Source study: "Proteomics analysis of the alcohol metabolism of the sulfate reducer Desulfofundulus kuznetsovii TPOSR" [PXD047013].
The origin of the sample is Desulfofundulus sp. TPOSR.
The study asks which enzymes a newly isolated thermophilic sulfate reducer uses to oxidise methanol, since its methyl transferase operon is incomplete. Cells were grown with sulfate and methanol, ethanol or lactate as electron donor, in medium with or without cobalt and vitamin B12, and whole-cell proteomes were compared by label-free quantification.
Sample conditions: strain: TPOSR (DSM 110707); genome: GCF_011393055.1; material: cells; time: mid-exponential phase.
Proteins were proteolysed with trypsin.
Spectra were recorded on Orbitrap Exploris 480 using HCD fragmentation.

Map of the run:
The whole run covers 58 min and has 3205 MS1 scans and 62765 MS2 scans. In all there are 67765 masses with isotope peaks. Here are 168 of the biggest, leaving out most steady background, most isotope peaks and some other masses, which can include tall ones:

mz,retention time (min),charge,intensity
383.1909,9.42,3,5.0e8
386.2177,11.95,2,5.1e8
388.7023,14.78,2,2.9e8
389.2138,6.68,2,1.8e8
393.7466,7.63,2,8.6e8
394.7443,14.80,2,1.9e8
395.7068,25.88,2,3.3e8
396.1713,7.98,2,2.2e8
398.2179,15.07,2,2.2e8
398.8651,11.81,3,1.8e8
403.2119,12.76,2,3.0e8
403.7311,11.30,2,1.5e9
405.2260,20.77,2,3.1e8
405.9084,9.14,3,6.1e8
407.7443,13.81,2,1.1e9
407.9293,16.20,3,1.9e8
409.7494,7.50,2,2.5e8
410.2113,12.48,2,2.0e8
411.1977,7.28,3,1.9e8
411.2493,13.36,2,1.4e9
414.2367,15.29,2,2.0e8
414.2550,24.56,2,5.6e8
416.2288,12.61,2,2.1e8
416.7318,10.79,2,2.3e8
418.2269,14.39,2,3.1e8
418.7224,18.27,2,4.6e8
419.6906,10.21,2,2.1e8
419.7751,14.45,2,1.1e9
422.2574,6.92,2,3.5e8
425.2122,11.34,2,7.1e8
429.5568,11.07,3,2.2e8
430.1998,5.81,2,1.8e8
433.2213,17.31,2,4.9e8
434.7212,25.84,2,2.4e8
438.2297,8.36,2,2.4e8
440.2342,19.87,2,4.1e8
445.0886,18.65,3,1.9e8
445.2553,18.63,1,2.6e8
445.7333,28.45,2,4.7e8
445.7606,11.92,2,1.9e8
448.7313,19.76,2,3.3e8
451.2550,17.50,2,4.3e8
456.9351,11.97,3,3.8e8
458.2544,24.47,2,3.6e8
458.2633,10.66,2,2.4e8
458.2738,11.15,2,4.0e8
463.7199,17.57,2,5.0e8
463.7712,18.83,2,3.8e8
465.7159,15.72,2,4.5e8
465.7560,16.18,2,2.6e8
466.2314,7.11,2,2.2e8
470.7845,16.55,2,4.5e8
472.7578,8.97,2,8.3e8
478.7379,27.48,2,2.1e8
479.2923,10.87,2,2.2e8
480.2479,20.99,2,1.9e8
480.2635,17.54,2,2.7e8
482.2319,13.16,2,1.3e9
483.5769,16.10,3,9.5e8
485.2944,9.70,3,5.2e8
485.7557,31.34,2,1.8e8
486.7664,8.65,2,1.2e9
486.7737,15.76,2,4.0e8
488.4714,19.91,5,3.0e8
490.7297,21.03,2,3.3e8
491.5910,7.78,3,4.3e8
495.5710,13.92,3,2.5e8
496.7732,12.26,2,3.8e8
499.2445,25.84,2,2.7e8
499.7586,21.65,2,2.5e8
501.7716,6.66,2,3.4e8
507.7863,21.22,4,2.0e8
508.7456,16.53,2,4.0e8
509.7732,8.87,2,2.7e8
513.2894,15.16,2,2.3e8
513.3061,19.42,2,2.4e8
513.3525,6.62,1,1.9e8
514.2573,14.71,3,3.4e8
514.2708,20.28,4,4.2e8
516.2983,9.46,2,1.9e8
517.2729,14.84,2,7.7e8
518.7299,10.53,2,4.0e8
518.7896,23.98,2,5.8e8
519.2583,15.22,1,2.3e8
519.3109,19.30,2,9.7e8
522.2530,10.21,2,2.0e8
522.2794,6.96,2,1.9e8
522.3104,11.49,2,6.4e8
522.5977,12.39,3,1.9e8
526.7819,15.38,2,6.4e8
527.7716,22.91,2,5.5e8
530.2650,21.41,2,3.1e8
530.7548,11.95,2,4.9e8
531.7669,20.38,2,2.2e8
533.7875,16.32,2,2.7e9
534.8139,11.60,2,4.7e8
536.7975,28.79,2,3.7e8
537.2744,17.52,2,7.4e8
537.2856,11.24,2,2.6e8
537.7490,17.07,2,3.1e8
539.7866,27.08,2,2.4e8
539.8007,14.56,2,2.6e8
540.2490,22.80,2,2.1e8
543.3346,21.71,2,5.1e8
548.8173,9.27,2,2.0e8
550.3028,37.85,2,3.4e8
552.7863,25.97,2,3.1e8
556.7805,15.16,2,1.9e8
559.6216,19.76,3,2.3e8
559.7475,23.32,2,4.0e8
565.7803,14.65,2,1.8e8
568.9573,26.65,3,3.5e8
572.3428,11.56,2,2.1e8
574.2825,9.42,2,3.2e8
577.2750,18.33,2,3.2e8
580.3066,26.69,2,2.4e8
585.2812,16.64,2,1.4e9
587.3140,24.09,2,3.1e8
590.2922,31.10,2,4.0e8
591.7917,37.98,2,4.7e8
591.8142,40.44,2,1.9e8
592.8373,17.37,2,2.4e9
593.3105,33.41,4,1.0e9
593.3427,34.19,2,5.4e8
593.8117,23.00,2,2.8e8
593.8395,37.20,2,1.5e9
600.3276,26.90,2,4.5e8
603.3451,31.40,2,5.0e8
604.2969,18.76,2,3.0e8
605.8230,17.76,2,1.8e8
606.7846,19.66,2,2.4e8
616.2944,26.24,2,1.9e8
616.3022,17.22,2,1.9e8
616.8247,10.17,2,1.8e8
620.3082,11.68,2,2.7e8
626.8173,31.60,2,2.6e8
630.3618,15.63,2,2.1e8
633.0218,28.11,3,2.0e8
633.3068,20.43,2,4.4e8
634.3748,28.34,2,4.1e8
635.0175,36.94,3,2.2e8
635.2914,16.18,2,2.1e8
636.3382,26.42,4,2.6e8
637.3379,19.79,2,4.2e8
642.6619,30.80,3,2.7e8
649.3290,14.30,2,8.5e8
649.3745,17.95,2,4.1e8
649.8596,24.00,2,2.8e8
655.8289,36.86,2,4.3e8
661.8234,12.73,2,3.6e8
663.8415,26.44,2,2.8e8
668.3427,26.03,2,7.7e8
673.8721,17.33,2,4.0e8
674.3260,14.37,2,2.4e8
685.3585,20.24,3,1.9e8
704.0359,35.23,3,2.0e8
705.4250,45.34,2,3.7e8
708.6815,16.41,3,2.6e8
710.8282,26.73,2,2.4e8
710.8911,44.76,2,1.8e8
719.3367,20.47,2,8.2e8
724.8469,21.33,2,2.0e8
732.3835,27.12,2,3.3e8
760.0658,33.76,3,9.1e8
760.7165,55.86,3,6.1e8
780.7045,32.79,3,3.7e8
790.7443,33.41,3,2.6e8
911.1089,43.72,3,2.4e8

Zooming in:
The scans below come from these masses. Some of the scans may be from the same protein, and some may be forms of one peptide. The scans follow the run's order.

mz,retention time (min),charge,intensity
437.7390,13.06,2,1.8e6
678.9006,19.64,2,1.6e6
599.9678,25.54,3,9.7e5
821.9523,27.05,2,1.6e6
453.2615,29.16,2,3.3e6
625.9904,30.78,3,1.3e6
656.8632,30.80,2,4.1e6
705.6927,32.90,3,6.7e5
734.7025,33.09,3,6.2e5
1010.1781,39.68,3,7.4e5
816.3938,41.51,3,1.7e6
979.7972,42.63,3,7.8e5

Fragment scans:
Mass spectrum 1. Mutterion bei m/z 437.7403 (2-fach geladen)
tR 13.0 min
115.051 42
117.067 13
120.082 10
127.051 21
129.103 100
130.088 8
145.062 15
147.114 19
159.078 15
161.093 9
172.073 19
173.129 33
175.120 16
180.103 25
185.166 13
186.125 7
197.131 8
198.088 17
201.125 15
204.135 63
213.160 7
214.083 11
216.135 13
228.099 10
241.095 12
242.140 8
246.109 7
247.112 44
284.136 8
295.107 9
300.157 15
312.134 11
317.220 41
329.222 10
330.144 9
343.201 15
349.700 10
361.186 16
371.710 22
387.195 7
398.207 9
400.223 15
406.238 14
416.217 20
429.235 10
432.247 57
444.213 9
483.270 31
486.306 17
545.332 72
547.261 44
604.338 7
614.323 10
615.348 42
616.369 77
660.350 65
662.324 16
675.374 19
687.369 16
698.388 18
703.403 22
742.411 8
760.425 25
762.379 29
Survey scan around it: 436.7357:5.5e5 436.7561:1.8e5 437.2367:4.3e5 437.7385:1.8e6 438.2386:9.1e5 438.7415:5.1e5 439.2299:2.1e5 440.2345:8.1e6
Putative IDs:
1. GGGSAIDIGK: fairly confident
Source protein: Iron-containing alcohol dehydrogenase (GFC01_10190, A0A6N7IR89, Desulfofundulus thermobenzoicus)
Ion assignments:
| m/z | ion |
|---|---|
| 115.051 | b2 |
| 129.103 | y1-H2O |
| 130.088 | y1-NH3 |
| 147.114 | y1 |
| 172.073 | b3 |
| 186.125 | y2-H2O |
| 204.135 | y2 |
| 241.095 | b4-H2O |
| 300.157 | internal AID |
| 312.134 | b5-H2O |
| 317.220 | y3 |
| 330.144 | b5 |
| 343.201 | y7-H2O++ |
| 371.710 | y8-H2O++ |
| 400.223 | y9-H2O++ |
| 432.247 | y4 |
| 545.332 | y5 |
| 616.369 | y6 |
| 703.403 | y7 |
| 742.411 | y8-H2O |
| 760.425 | y8 |

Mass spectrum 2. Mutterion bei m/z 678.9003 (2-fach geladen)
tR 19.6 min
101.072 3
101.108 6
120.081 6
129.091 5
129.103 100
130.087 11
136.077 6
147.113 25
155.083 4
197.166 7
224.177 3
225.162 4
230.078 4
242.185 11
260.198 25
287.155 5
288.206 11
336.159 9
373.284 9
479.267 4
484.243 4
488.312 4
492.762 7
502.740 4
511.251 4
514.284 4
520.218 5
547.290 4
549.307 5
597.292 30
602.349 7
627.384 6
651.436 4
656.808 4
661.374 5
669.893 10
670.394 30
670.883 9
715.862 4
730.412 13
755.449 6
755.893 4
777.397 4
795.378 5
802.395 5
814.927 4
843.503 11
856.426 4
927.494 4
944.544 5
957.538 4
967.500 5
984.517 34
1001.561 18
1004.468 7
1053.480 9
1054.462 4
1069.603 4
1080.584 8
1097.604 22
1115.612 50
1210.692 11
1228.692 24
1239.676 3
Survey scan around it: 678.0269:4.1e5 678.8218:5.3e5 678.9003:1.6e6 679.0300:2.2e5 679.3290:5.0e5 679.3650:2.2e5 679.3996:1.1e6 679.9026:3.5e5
Putative IDs:
1. KLNGTIQNDILK: confident
Source protein: methylmalonyl-CoA mutase (SAMN02745219_00420, A0A1M6BJS7, Desulfofundulus thermosubterraneus)
Ion assignments:
| m/z | ion |
|---|---|
| 101.072 | immonium Q |
| 101.108 | a1 |
| 129.103 | y1-H2O |
| 130.087 | y1-NH3 |
| 147.113 | y1 |
| 224.177 | b2-H2O |
| 225.162 | b2-NH3 |
| 230.078 | internal ND |
| 242.185 | b2 |
| 260.198 | y2 |
| 373.284 | y3 |
| 484.243 | b9-NH3++ |
| 488.312 | y4 |
| 492.762 | b9++ |
| 549.307 | b10++ |
| 602.349 | y5 |
| 627.384 | b6 |
| 669.893 | precursor-H2O++ |
| 670.394 | precursor-NH3++ |
| 730.412 | y6 |
| 755.449 | b7 |
| 843.503 | y7 |
| 944.544 | y8 |
| 967.500 | b9-NH3 |
| 984.517 | b9 |
| 1001.561 | y9 |
| 1069.603 | a10 |
| 1080.584 | b10-NH3 |
| 1097.604 | b10 |
| 1115.612 | y10 |
| 1210.692 | b11 |
| 1228.692 | y11 |

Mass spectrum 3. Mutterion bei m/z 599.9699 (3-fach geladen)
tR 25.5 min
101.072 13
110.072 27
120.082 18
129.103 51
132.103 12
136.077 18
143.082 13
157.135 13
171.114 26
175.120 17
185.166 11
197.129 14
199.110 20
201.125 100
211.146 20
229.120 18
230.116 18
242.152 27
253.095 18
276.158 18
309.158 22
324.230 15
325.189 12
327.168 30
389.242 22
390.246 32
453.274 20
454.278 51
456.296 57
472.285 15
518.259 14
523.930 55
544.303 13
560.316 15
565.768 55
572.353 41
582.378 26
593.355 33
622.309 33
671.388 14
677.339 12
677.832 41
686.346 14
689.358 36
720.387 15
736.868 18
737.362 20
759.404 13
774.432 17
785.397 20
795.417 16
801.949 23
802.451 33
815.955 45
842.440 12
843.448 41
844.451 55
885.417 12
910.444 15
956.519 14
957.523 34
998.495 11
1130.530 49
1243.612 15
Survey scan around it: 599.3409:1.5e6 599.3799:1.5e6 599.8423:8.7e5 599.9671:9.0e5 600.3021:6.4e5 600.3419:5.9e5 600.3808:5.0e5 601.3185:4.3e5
Putative IDs:
1. DLPTQIGYDSDHPLAR: confident
Source protein: methylmalonyl-CoA mutase (SAMN02745219_00420, A0A1M6BJS7, Desulfofundulus thermosubterraneus)
Ion assignments:
| m/z | ion |
|---|---|
| 101.072 | immonium Q |
| 110.072 | immonium H |
| 136.077 | immonium Y |
| 175.120 | y1 |
| 201.125 | a2 |
| 229.120 | b2 |
| 309.158 | internal PTQ-H2O |
| 327.168 | internal PTQ |
| 456.296 | y4 |
| 523.930 | y14+++ |
| 565.768 | y10++ |
| 593.355 | y5 |
| 622.309 | y11++ |
| 677.339 | y12-H2O++ |
| 677.832 | y12-NH3++ |
| 686.346 | y12++ |
| 736.868 | y13++ |
| 785.397 | y14++ |
| 795.417 | y7 |
| 910.444 | y8 |
| 1130.530 | y10 |
| 1243.612 | y11 |

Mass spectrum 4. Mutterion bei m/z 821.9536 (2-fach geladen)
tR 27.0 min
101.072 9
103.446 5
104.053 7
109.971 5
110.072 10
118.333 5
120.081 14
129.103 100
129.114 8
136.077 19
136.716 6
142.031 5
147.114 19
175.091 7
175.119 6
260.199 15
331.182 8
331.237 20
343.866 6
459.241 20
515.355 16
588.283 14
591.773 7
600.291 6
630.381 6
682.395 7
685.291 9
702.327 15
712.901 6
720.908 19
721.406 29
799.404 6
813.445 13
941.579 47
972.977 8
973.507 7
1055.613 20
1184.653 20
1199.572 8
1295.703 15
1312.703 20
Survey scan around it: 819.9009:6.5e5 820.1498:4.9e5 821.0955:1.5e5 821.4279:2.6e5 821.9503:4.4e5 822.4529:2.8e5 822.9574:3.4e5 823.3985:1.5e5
Putative IDs:
1. MAKQENPLTDAIALK: confident
Source protein: Iron-containing alcohol dehydrogenase (GFC01_10190, A0A6N7IR89, Desulfofundulus thermobenzoicus)
Ion assignments:
| m/z | ion |
|---|---|
| 101.072 | immonium Q |
| 104.053 | immonium M |
| 129.103 | y1-H2O |
| 147.114 | y1 |
| 175.091 | a2 |
| 260.199 | y2 |
| 331.182 | b3 |
| 331.237 | y3 |
| 459.241 | b4 |
| 515.355 | y5 |
| 588.283 | b5 |
| 591.773 | b11-NH3++ |
| 600.291 | b11++ |
| 630.381 | y6 |
| 685.291 | b6-NH3 |
| 702.327 | b6 |
| 720.908 | y13++ |
| 721.406 | y13++ M+1 |
| 813.445 | precursor-NH3++ |
| 941.579 | y9 |
| 1055.613 | y10 |
| 1184.653 | y11 |
| 1199.572 | b11 |
| 1295.703 | y12-NH3 |
| 1312.703 | y12 |

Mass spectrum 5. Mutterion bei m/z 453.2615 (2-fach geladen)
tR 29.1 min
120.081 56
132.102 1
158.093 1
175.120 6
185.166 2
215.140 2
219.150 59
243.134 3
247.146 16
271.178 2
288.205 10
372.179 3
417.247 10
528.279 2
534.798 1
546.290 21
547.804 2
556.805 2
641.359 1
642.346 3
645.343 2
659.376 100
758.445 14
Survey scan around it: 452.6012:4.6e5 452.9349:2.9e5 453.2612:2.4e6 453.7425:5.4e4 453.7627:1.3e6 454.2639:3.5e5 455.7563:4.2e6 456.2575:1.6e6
Putative IDs:
1. FVLEELR: confident
Source protein: Uncharacterized conserved protein YacL, contains PIN and TRAM domains (SAMN02745219_01604, A0A1M6G2T1, Desulfofundulus thermosubterraneus)
Ion assignments:
| m/z | ion |
|---|---|
| 120.081 | immonium F |
| 158.093 | y1-NH3 |
| 175.120 | y1 |
| 215.140 | internal LE-CO |
| 219.150 | a2 |
| 243.134 | internal LE |
| 247.146 | b2 |
| 271.178 | y2-NH3 |
| 288.205 | y2 |
| 372.179 | internal LEE |
| 417.247 | y3 |
| 528.279 | y4-H2O |
| 546.290 | y4 |
| 641.359 | y5-H2O |
| 642.346 | y5-NH3 |
| 659.376 | y5 |
| 758.445 | y6 |

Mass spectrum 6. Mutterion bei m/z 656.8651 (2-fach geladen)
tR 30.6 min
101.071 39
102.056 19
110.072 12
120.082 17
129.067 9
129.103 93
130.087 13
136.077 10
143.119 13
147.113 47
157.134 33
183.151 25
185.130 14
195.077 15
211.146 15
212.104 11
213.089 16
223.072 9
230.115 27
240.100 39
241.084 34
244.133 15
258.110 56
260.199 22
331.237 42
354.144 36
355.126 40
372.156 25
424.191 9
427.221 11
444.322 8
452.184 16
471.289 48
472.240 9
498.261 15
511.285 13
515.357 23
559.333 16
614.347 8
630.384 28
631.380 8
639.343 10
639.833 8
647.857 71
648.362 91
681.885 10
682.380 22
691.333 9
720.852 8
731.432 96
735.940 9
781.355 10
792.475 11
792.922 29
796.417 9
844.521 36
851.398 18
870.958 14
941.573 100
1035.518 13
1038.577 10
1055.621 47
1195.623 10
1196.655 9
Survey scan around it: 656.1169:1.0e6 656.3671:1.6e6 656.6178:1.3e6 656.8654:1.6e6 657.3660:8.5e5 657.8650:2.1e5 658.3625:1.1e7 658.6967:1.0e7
Against scan 4, the neutral mass is about 330.18 Da lighter. The peaks in common include scan 4's y1, y2, y3, y5, y6, y9 and y10. Moved by the same mass: that scan's b5 to 258.110 (b2 here), b6 to 372.156 (b3 here).
Putative IDs:
1. QENPLTDAIALK: confident
Source protein: Iron-containing alcohol dehydrogenase (GFC01_10190, A0A6N7IR89, Desulfofundulus thermobenzoicus)
Ion assignments:
| m/z | ion |
|---|---|
| 101.071 | a1 |
| 102.056 | immonium E |
| 129.103 | y1-H2O |
| 130.087 | y1-NH3 |
| 147.113 | y1 |
| 157.134 | internal AI-CO |
| 183.151 | internal PL-CO |
| 185.130 | internal AI |
| 211.146 | internal PL |
| 212.104 | internal NP |
| 230.115 | a2 |
| 240.100 | b2-H2O |
| 241.084 | b2-NH3 |
| 258.110 | b2 |
| 260.199 | y2 |
| 331.237 | y3 |
| 354.144 | b3-H2O |
| 355.126 | b3-NH3 |
| 372.156 | b3 |
| 427.221 | internal PLTD |
| 444.322 | y4 |
| 452.184 | b4-NH3 |
| 471.289 | y9++ |
| 498.261 | internal PLTDA |
| 515.357 | y5 |
| 630.384 | y6 |
| 647.857 | precursor-H2O++ |
| 648.362 | precursor-NH3++ |
| 731.432 | y7 |
| 781.355 | b7-NH3 |
| 844.521 | y8 |
| 851.398 | b8-H2O |
| 941.573 | y9 |
| 1035.518 | b10-H2O |
| 1038.577 | y10-NH3 |
| 1055.621 | y10 |

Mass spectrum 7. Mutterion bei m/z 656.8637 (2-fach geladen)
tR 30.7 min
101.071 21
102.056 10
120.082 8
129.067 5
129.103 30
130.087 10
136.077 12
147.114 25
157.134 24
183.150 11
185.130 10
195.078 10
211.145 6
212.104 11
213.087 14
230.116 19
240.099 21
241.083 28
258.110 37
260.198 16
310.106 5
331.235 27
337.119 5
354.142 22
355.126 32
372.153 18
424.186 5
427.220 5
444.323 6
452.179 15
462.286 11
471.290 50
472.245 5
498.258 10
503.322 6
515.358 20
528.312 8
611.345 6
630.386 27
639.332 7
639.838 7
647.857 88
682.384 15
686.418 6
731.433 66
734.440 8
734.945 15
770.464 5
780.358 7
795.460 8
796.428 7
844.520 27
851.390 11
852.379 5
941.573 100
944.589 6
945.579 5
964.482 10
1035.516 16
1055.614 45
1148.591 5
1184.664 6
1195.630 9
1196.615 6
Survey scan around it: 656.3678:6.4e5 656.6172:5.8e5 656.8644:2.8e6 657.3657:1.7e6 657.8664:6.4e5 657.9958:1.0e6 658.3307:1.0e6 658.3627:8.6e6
Same precursor as scan 6 and at about the same time. The peaks in common include that scan's y4, y5, y6, y7, y8, y9, y9++ and y10.
Putative IDs:
1. QENPLTDAIALK: confident
Source protein: Iron-containing alcohol dehydrogenase (GFC01_10190, A0A6N7IR89, Desulfofundulus thermobenzoicus)
Ion assignments:
| m/z | ion |
|---|---|
| 101.071 | a1 |
| 102.056 | immonium E |
| 129.103 | y1-H2O |
| 130.087 | y1-NH3 |
| 147.114 | y1 |
| 157.134 | internal AI-CO |
| 183.150 | internal PL-CO |
| 185.130 | internal AI |
| 211.145 | internal PL |
| 212.104 | internal NP |
| 230.116 | a2 |
| 240.099 | b2-H2O |
| 241.083 | b2-NH3 |
| 258.110 | b2 |
| 260.198 | y2 |
| 331.235 | y3 |
| 354.142 | b3-H2O |
| 355.126 | b3-NH3 |
| 372.153 | b3 |
| 427.220 | internal PLTD |
| 444.323 | y4 |
| 452.179 | b4-NH3 |
| 462.286 | y9-H2O++ |
| 471.290 | y9++ |
| 498.258 | internal PLTDA |
| 515.358 | y5 |
| 528.312 | y10++ |
| 611.345 | internal PLTDAI |
| 630.386 | y6 |
| 647.857 | precursor-H2O++ |
| 731.433 | y7 |
| 780.358 | b7-H2O |
| 844.520 | y8 |
| 851.390 | b8-H2O |
| 852.379 | b8-NH3 |
| 941.573 | y9 |
| 964.482 | b9-H2O |
| 1035.516 | b10-H2O |
| 1055.614 | y10 |
| 1148.591 | b11-H2O |
| 1184.664 | y11 |

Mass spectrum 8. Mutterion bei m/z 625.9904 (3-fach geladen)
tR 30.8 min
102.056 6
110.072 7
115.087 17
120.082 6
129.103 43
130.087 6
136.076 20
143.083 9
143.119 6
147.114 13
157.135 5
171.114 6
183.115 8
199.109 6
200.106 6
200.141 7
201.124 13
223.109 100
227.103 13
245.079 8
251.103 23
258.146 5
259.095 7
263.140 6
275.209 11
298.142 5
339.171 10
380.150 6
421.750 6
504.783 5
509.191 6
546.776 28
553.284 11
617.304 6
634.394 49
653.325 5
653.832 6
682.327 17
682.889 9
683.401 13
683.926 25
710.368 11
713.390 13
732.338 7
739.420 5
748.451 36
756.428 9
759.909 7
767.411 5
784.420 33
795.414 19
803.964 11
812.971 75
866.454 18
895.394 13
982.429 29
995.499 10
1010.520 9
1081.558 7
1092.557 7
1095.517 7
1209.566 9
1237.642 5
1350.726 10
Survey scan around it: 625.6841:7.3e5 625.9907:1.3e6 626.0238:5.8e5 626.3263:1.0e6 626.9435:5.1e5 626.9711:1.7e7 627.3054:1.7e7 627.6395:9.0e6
Putative IDs:
1. KIDELGGAPEAIEFMQK: confident
Source protein: methylmalonyl-CoA mutase (SAMN02745219_00420, A0A1M6BJS7, Desulfofundulus thermosubterraneus)
Ion assignments:
| m/z | ion |
|---|---|
| 102.056 | immonium E |
| 120.082 | immonium F |
| 129.103 | y1-H2O |
| 130.087 | y1-NH3 |
| 147.114 | y1 |
| 258.146 | y2-NH3 |
| 298.142 | internal APE |
| 546.776 | y9++ |
| 553.284 | y4 |
| 653.832 | b13-NH3++ |
| 682.327 | y5 |
| 713.390 | b7 |
| 756.428 | a8 |
| 784.420 | b8 |
| 795.414 | y6 |
| 866.454 | y7 |
| 995.499 | y8 |
| 1010.520 | b10 |
| 1081.558 | b11 |
| 1092.557 | y9 |

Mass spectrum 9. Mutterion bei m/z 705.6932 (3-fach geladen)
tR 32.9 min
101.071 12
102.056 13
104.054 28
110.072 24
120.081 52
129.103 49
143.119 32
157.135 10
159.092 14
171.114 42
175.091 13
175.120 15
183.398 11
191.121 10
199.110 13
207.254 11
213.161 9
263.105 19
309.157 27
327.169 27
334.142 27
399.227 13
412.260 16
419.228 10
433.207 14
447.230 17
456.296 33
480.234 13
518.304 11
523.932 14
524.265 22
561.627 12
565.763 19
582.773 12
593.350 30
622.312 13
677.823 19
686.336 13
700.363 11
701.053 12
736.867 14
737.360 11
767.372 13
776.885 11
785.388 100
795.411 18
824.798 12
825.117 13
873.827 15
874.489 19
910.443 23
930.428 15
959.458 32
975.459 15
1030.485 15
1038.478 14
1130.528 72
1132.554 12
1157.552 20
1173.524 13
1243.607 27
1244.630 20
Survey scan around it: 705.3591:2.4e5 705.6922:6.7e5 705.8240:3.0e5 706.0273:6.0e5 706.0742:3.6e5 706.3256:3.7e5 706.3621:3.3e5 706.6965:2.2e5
Against scan 3, this peptide measures about 317.17 Da heavier. Shared peaks include scan 3's y8, y10, y10++, y11, y11++, y12++, y13++ and y14++.
Putative IDs:
1. VAFDLPTQIGYDSDHPLAR: confident
Source protein: methylmalonyl-CoA mutase (SAMN02745219_00420, A0A1M6BJS7, Desulfofundulus thermosubterraneus)
Ion assignments:
| m/z | ion |
|---|---|
| 101.071 | immonium Q |
| 110.072 | immonium H |
| 120.081 | immonium F |
| 143.119 | a2 |
| 171.114 | b2 |
| 175.120 | y1 |
| 199.110 | internal PT |
| 263.105 | internal FD |
| 309.157 | internal PTQ-H2O |
| 327.169 | internal PTQ |
| 334.142 | internal AFD |
| 433.207 | b4 |
| 456.296 | y4 |
| 565.763 | y10++ |
| 593.350 | y5 |
| 622.312 | y11++ |
| 677.823 | y12-NH3++ |
| 686.336 | y12++ |
| 736.867 | y13++ |
| 776.885 | y14-NH3++ |
| 785.388 | y14++ |
| 795.411 | y7 |
| 910.443 | y8 |
| 1130.528 | y10 |
| 1243.607 | y11 |

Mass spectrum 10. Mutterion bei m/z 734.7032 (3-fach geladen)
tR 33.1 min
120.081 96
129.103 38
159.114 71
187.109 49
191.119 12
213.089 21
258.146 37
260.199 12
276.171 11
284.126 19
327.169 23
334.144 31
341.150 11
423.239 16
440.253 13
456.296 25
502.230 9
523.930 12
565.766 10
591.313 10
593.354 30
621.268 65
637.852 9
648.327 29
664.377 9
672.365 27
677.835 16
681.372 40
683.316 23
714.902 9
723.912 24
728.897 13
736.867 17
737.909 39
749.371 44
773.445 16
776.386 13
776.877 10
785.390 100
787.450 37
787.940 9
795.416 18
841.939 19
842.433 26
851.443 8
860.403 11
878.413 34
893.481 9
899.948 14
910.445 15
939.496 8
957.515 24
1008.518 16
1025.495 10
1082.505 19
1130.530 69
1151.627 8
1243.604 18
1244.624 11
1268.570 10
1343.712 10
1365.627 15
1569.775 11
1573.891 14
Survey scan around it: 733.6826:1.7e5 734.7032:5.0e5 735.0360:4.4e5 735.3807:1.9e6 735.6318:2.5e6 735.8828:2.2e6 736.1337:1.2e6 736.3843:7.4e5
Against scan 9, this peptide measures about 87.03 Da heavier. Recurring here: scan 9's y5, y7, y8, y10, y10++, y11, y13++ and y14++. Shifted by that mass: scan 9's b2 to 258.146 (b3 here).
Putative IDs:
1. SVAFDLPTQIGYDSDHPLAR: confident
Source protein: methylmalonyl-CoA mutase (SAMN02745219_00420, A0A1M6BJS7, Desulfofundulus thermosubterraneus)
Ion assignments:
| m/z | ion |
|---|---|
| 120.081 | immonium F |
| 159.114 | a2 |
| 187.109 | b2 |
| 258.146 | b3 |
| 327.169 | internal PTQ |
| 334.144 | internal AFD |
| 440.253 | internal LPTQ |
| 456.296 | y4 |
| 502.230 | b5-H2O |
| 565.766 | y10++ |
| 593.354 | y5 |
| 736.867 | y13++ |
| 776.386 | y14-H2O++ |
| 776.877 | y14-NH3++ |
| 785.390 | y14++ |
| 795.416 | y7 |
| 841.939 | y15++ |
| 910.445 | y8 |
| 1130.530 | y10 |
| 1243.604 | y11 |
| 1569.775 | y14 |

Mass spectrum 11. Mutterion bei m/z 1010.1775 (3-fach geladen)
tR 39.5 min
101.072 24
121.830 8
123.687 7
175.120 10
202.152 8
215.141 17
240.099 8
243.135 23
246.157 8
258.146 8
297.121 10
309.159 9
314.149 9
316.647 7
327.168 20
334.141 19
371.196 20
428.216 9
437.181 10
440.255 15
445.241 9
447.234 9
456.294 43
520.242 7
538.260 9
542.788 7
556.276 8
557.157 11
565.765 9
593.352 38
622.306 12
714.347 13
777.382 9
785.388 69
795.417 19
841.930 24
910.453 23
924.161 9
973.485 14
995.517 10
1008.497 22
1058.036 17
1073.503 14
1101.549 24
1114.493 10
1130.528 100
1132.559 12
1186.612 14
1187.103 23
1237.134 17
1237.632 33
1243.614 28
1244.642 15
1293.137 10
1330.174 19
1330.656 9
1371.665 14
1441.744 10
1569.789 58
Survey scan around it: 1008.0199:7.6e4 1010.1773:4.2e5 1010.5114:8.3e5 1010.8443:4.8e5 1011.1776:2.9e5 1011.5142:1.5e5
Relative to scan 10, this peptide measures about 826.42 Da heavier. The peaks in common include that scan's y7, y8, y10, y10++, y11, y14, y14++ and y15++.
Putative IDs:
1. LEQGQTGLSVAFDLPTQIGYDSDHPLAR: confident
Source protein: methylmalonyl-CoA mutase (SAMN02745219_00420, A0A1M6BJS7, Desulfofundulus thermosubterraneus)
Ion assignments:
| m/z | ion |
|---|---|
| 101.072 | immonium Q |
| 175.120 | y1 |
| 215.141 | a2 |
| 243.135 | b2 |
| 246.157 | y2 |
| 258.146 | internal GLS |
| 309.159 | internal PTQ-H2O |
| 314.149 | internal QGQ |
| 327.168 | internal PTQ |
| 334.141 | internal AFD |
| 371.196 | b3 |
| 428.216 | b4 |
| 437.181 | internal SDHP |
| 440.255 | internal LPTQ |
| 456.294 | y4 |
| 538.260 | b5-H2O |
| 556.276 | b5 |
| 565.765 | y10++ |
| 593.352 | y5 |
| 622.306 | y11++ |
| 714.347 | b7 |
| 785.388 | y14++ |
| 795.417 | y7 |
| 841.930 | y15++ |
| 910.453 | y8 |
| 995.517 | b10-H2O |
| 1008.497 | y18++ |
| 1058.036 | y19++ |
| 1073.503 | y9 |
| 1101.549 | y20++ |
| 1130.528 | y10 |
| 1186.612 | y22++ |
| 1237.134 | y23++ |
| 1237.632 | y23++ M+1 |
| 1243.614 | y11 |
| 1371.665 | y12 |
| 1441.744 | b14-H2O |
| 1569.789 | y14 |

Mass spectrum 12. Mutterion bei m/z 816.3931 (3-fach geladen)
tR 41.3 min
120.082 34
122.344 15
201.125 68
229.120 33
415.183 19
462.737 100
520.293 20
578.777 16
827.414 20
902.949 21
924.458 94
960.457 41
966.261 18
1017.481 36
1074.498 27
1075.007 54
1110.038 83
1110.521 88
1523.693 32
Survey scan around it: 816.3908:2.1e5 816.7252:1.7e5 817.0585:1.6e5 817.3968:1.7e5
Putative IDs:
1. DIADLDYERDLGFPGSYPFTR: fairly confident
Source protein: methylmalonyl-CoA mutase (SAMN02745219_00420, A0A1M6BJS7, Desulfofundulus thermosubterraneus)
Ion assignments:
| m/z | ion |
|---|---|
| 120.082 | immonium F |
| 201.125 | a2 |
| 229.120 | b2 |
| 415.183 | b4 |
| 462.737 | y8++ |
| 520.293 | y4 |
| 827.414 | y7 |
| 902.949 | y15++ |
| 924.458 | y8 |
| 960.457 | y16++ |
| 1074.498 | y18++ |
| 1075.007 | y18++ M+1 |
| 1110.038 | y19++ |
| 1110.521 | y10-H2O |
| 1523.693 | b13 |

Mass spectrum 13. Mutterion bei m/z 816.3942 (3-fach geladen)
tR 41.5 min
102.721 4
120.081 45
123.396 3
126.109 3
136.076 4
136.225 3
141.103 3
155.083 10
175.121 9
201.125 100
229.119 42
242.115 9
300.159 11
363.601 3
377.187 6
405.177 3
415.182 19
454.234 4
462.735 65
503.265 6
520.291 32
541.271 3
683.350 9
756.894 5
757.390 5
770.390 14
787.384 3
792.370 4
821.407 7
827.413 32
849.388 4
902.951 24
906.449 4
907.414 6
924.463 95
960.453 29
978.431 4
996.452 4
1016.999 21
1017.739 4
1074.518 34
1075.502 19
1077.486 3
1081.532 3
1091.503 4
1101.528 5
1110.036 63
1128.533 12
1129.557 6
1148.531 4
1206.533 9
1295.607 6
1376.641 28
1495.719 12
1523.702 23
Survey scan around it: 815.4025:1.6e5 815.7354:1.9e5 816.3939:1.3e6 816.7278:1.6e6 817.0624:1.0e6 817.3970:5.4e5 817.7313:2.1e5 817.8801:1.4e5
The same precursor as scan 12 and at about the same time. Recurring here: scan 12's y4, y7, y8, y8++, y15++, y16++, y18++ and y19++.
Putative IDs:
1. DIADLDYERDLGFPGSYPFTR: confident
Source protein: methylmalonyl-CoA mutase (SAMN02745219_00420, A0A1M6BJS7, Desulfofundulus thermosubterraneus)
Ion assignments:
| m/z | ion |
|---|---|
| 120.081 | immonium F |
| 136.076 | immonium Y |
| 155.083 | internal PG |
| 175.121 | y1 |
| 201.125 | a2 |
| 229.119 | b2 |
| 242.115 | internal PGS |
| 300.159 | b3 |
| 377.187 | y6-NH3++ |
| 405.177 | internal PGSY |
| 415.182 | b4 |
| 462.735 | y8++ |
| 503.265 | y4-NH3 |
| 520.291 | y4 |
| 683.350 | y5 |
| 756.894 | y13++ |
| 757.390 | y13++ M+1 |
| 770.390 | y6 |
| 821.407 | y14++ |
| 827.413 | y7 |
| 902.951 | y15++ |
| 906.449 | y8-H2O |
| 924.463 | y8 |
| 960.453 | y16++ |
| 1016.999 | y17++ |
| 1074.518 | y18++ |
| 1077.486 | b19-H2O++ |
| 1091.503 | b9 |
| 1101.528 | y19-NH3++ |
| 1110.036 | y19++ |
| 1128.533 | y10 |
| 1206.533 | b10 |
| 1376.641 | b12 |
| 1495.719 | y13-NH3 |
| 1523.702 | b13 |

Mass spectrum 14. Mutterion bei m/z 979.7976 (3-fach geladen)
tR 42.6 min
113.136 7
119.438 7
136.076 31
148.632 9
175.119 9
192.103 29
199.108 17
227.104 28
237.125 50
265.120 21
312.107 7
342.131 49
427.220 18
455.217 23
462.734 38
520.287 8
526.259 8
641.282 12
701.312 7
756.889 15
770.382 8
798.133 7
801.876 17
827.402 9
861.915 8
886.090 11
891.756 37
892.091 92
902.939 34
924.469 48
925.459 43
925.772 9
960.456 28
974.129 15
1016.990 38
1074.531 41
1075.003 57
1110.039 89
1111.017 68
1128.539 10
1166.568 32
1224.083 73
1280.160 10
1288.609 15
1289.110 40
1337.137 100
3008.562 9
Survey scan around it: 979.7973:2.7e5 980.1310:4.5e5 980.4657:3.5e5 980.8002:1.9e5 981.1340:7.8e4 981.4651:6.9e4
Against scan 13, this peptide measures about 490.21 Da heavier. The peaks in common include scan 13's y8, y8++, y10, y13++, y15++, y16++, y17++ and y19++.
Putative IDs:
1. YTPEDIADLDYERDLGFPGSYPFTR: confident
Source protein: methylmalonyl-CoA mutase (SAMN02745219_00420, A0A1M6BJS7, Desulfofundulus thermosubterraneus)
Ion assignments:
| m/z | ion |
|---|---|
| 136.076 | immonium Y |
| 175.119 | y1 |
| 199.108 | internal TP |
| 227.104 | internal PE |
| 237.125 | a2 |
| 265.120 | b2 |
| 342.131 | internal PED |
| 455.217 | internal PEDI |
| 462.734 | y8++ |
| 520.287 | y4 |
| 641.282 | internal PEDIAD |
| 701.312 | b6-H2O |
| 756.889 | y13++ |
| 770.382 | y6 |
| 827.402 | y7 |
| 891.756 | y23+++ |
| 892.091 | y23+++ M+1 |
| 902.939 | y15++ |
| 924.469 | y8 |
| 960.456 | y16++ |
| 974.129 | precursor-NH3+++ |
| 1016.990 | y17++ |
| 1110.039 | y19++ |
| 1128.539 | y10 |
| 1166.568 | y20++ |
| 1224.083 | y21++ |
| 1288.609 | y22++ |
| 1289.110 | y22++ M+1 |
| 1337.137 | y23++ |

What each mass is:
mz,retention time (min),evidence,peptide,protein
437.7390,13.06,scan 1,GGGSAIDIGK,Iron-containing alcohol dehydrogenase (A0A6N7IR89)
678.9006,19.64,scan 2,KLNGTIQNDILK,methylmalonyl-CoA mutase (A0A1M6BJS7)
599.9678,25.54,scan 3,DLPTQIGYDSDHPLAR,methylmalonyl-CoA mutase (A0A1M6BJS7)
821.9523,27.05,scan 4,MAKQENPLTDAIALK,Iron-containing alcohol dehydrogenase (A0A6N7IR89)
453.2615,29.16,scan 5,FVLEELR,"Uncharacterized conserved protein YacL, contains PIN and TRAM domains (A0A1M6G2T1)"
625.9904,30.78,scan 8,KIDELGGAPEAIEFMQK,methylmalonyl-CoA mutase (A0A1M6BJS7)
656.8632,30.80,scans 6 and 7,QENPLTDAIALK,Iron-containing alcohol dehydrogenase (A0A6N7IR89)
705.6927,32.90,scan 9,VAFDLPTQIGYDSDHPLAR,methylmalonyl-CoA mutase (A0A1M6BJS7)
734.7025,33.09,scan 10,SVAFDLPTQIGYDSDHPLAR,methylmalonyl-CoA mutase (A0A1M6BJS7)
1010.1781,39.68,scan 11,LEQGQTGLSVAFDLPTQIGYDSDHPLAR,methylmalonyl-CoA mutase (A0A1M6BJS7)
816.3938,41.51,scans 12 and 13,DIADLDYERDLGFPGSYPFTR,methylmalonyl-CoA mutase (A0A1M6BJS7)
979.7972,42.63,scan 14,YTPEDIADLDYERDLGFPGSYPFTR,methylmalonyl-CoA mutase (A0A1M6BJS7)

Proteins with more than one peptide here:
- Scans 1, 4, 6 and 7: 3 peptides of Iron-containing alcohol dehydrogenase (GFC01_10190, A0A6N7IR89, Desulfofundulus thermobenzoicus). These scans cover residues 101-110 and 209-223 of its 400 residues.
- Scans 2, 3, 8, 9, 10, 11, 12, 13 and 14: 8 peptides of methylmalonyl-CoA mutase (SAMN02745219_00420, A0A1M6BJS7, Desulfofundulus thermosubterraneus). These scans cover residues 47-71, 105-132, 190-201 and 426-442 of its 556 residues.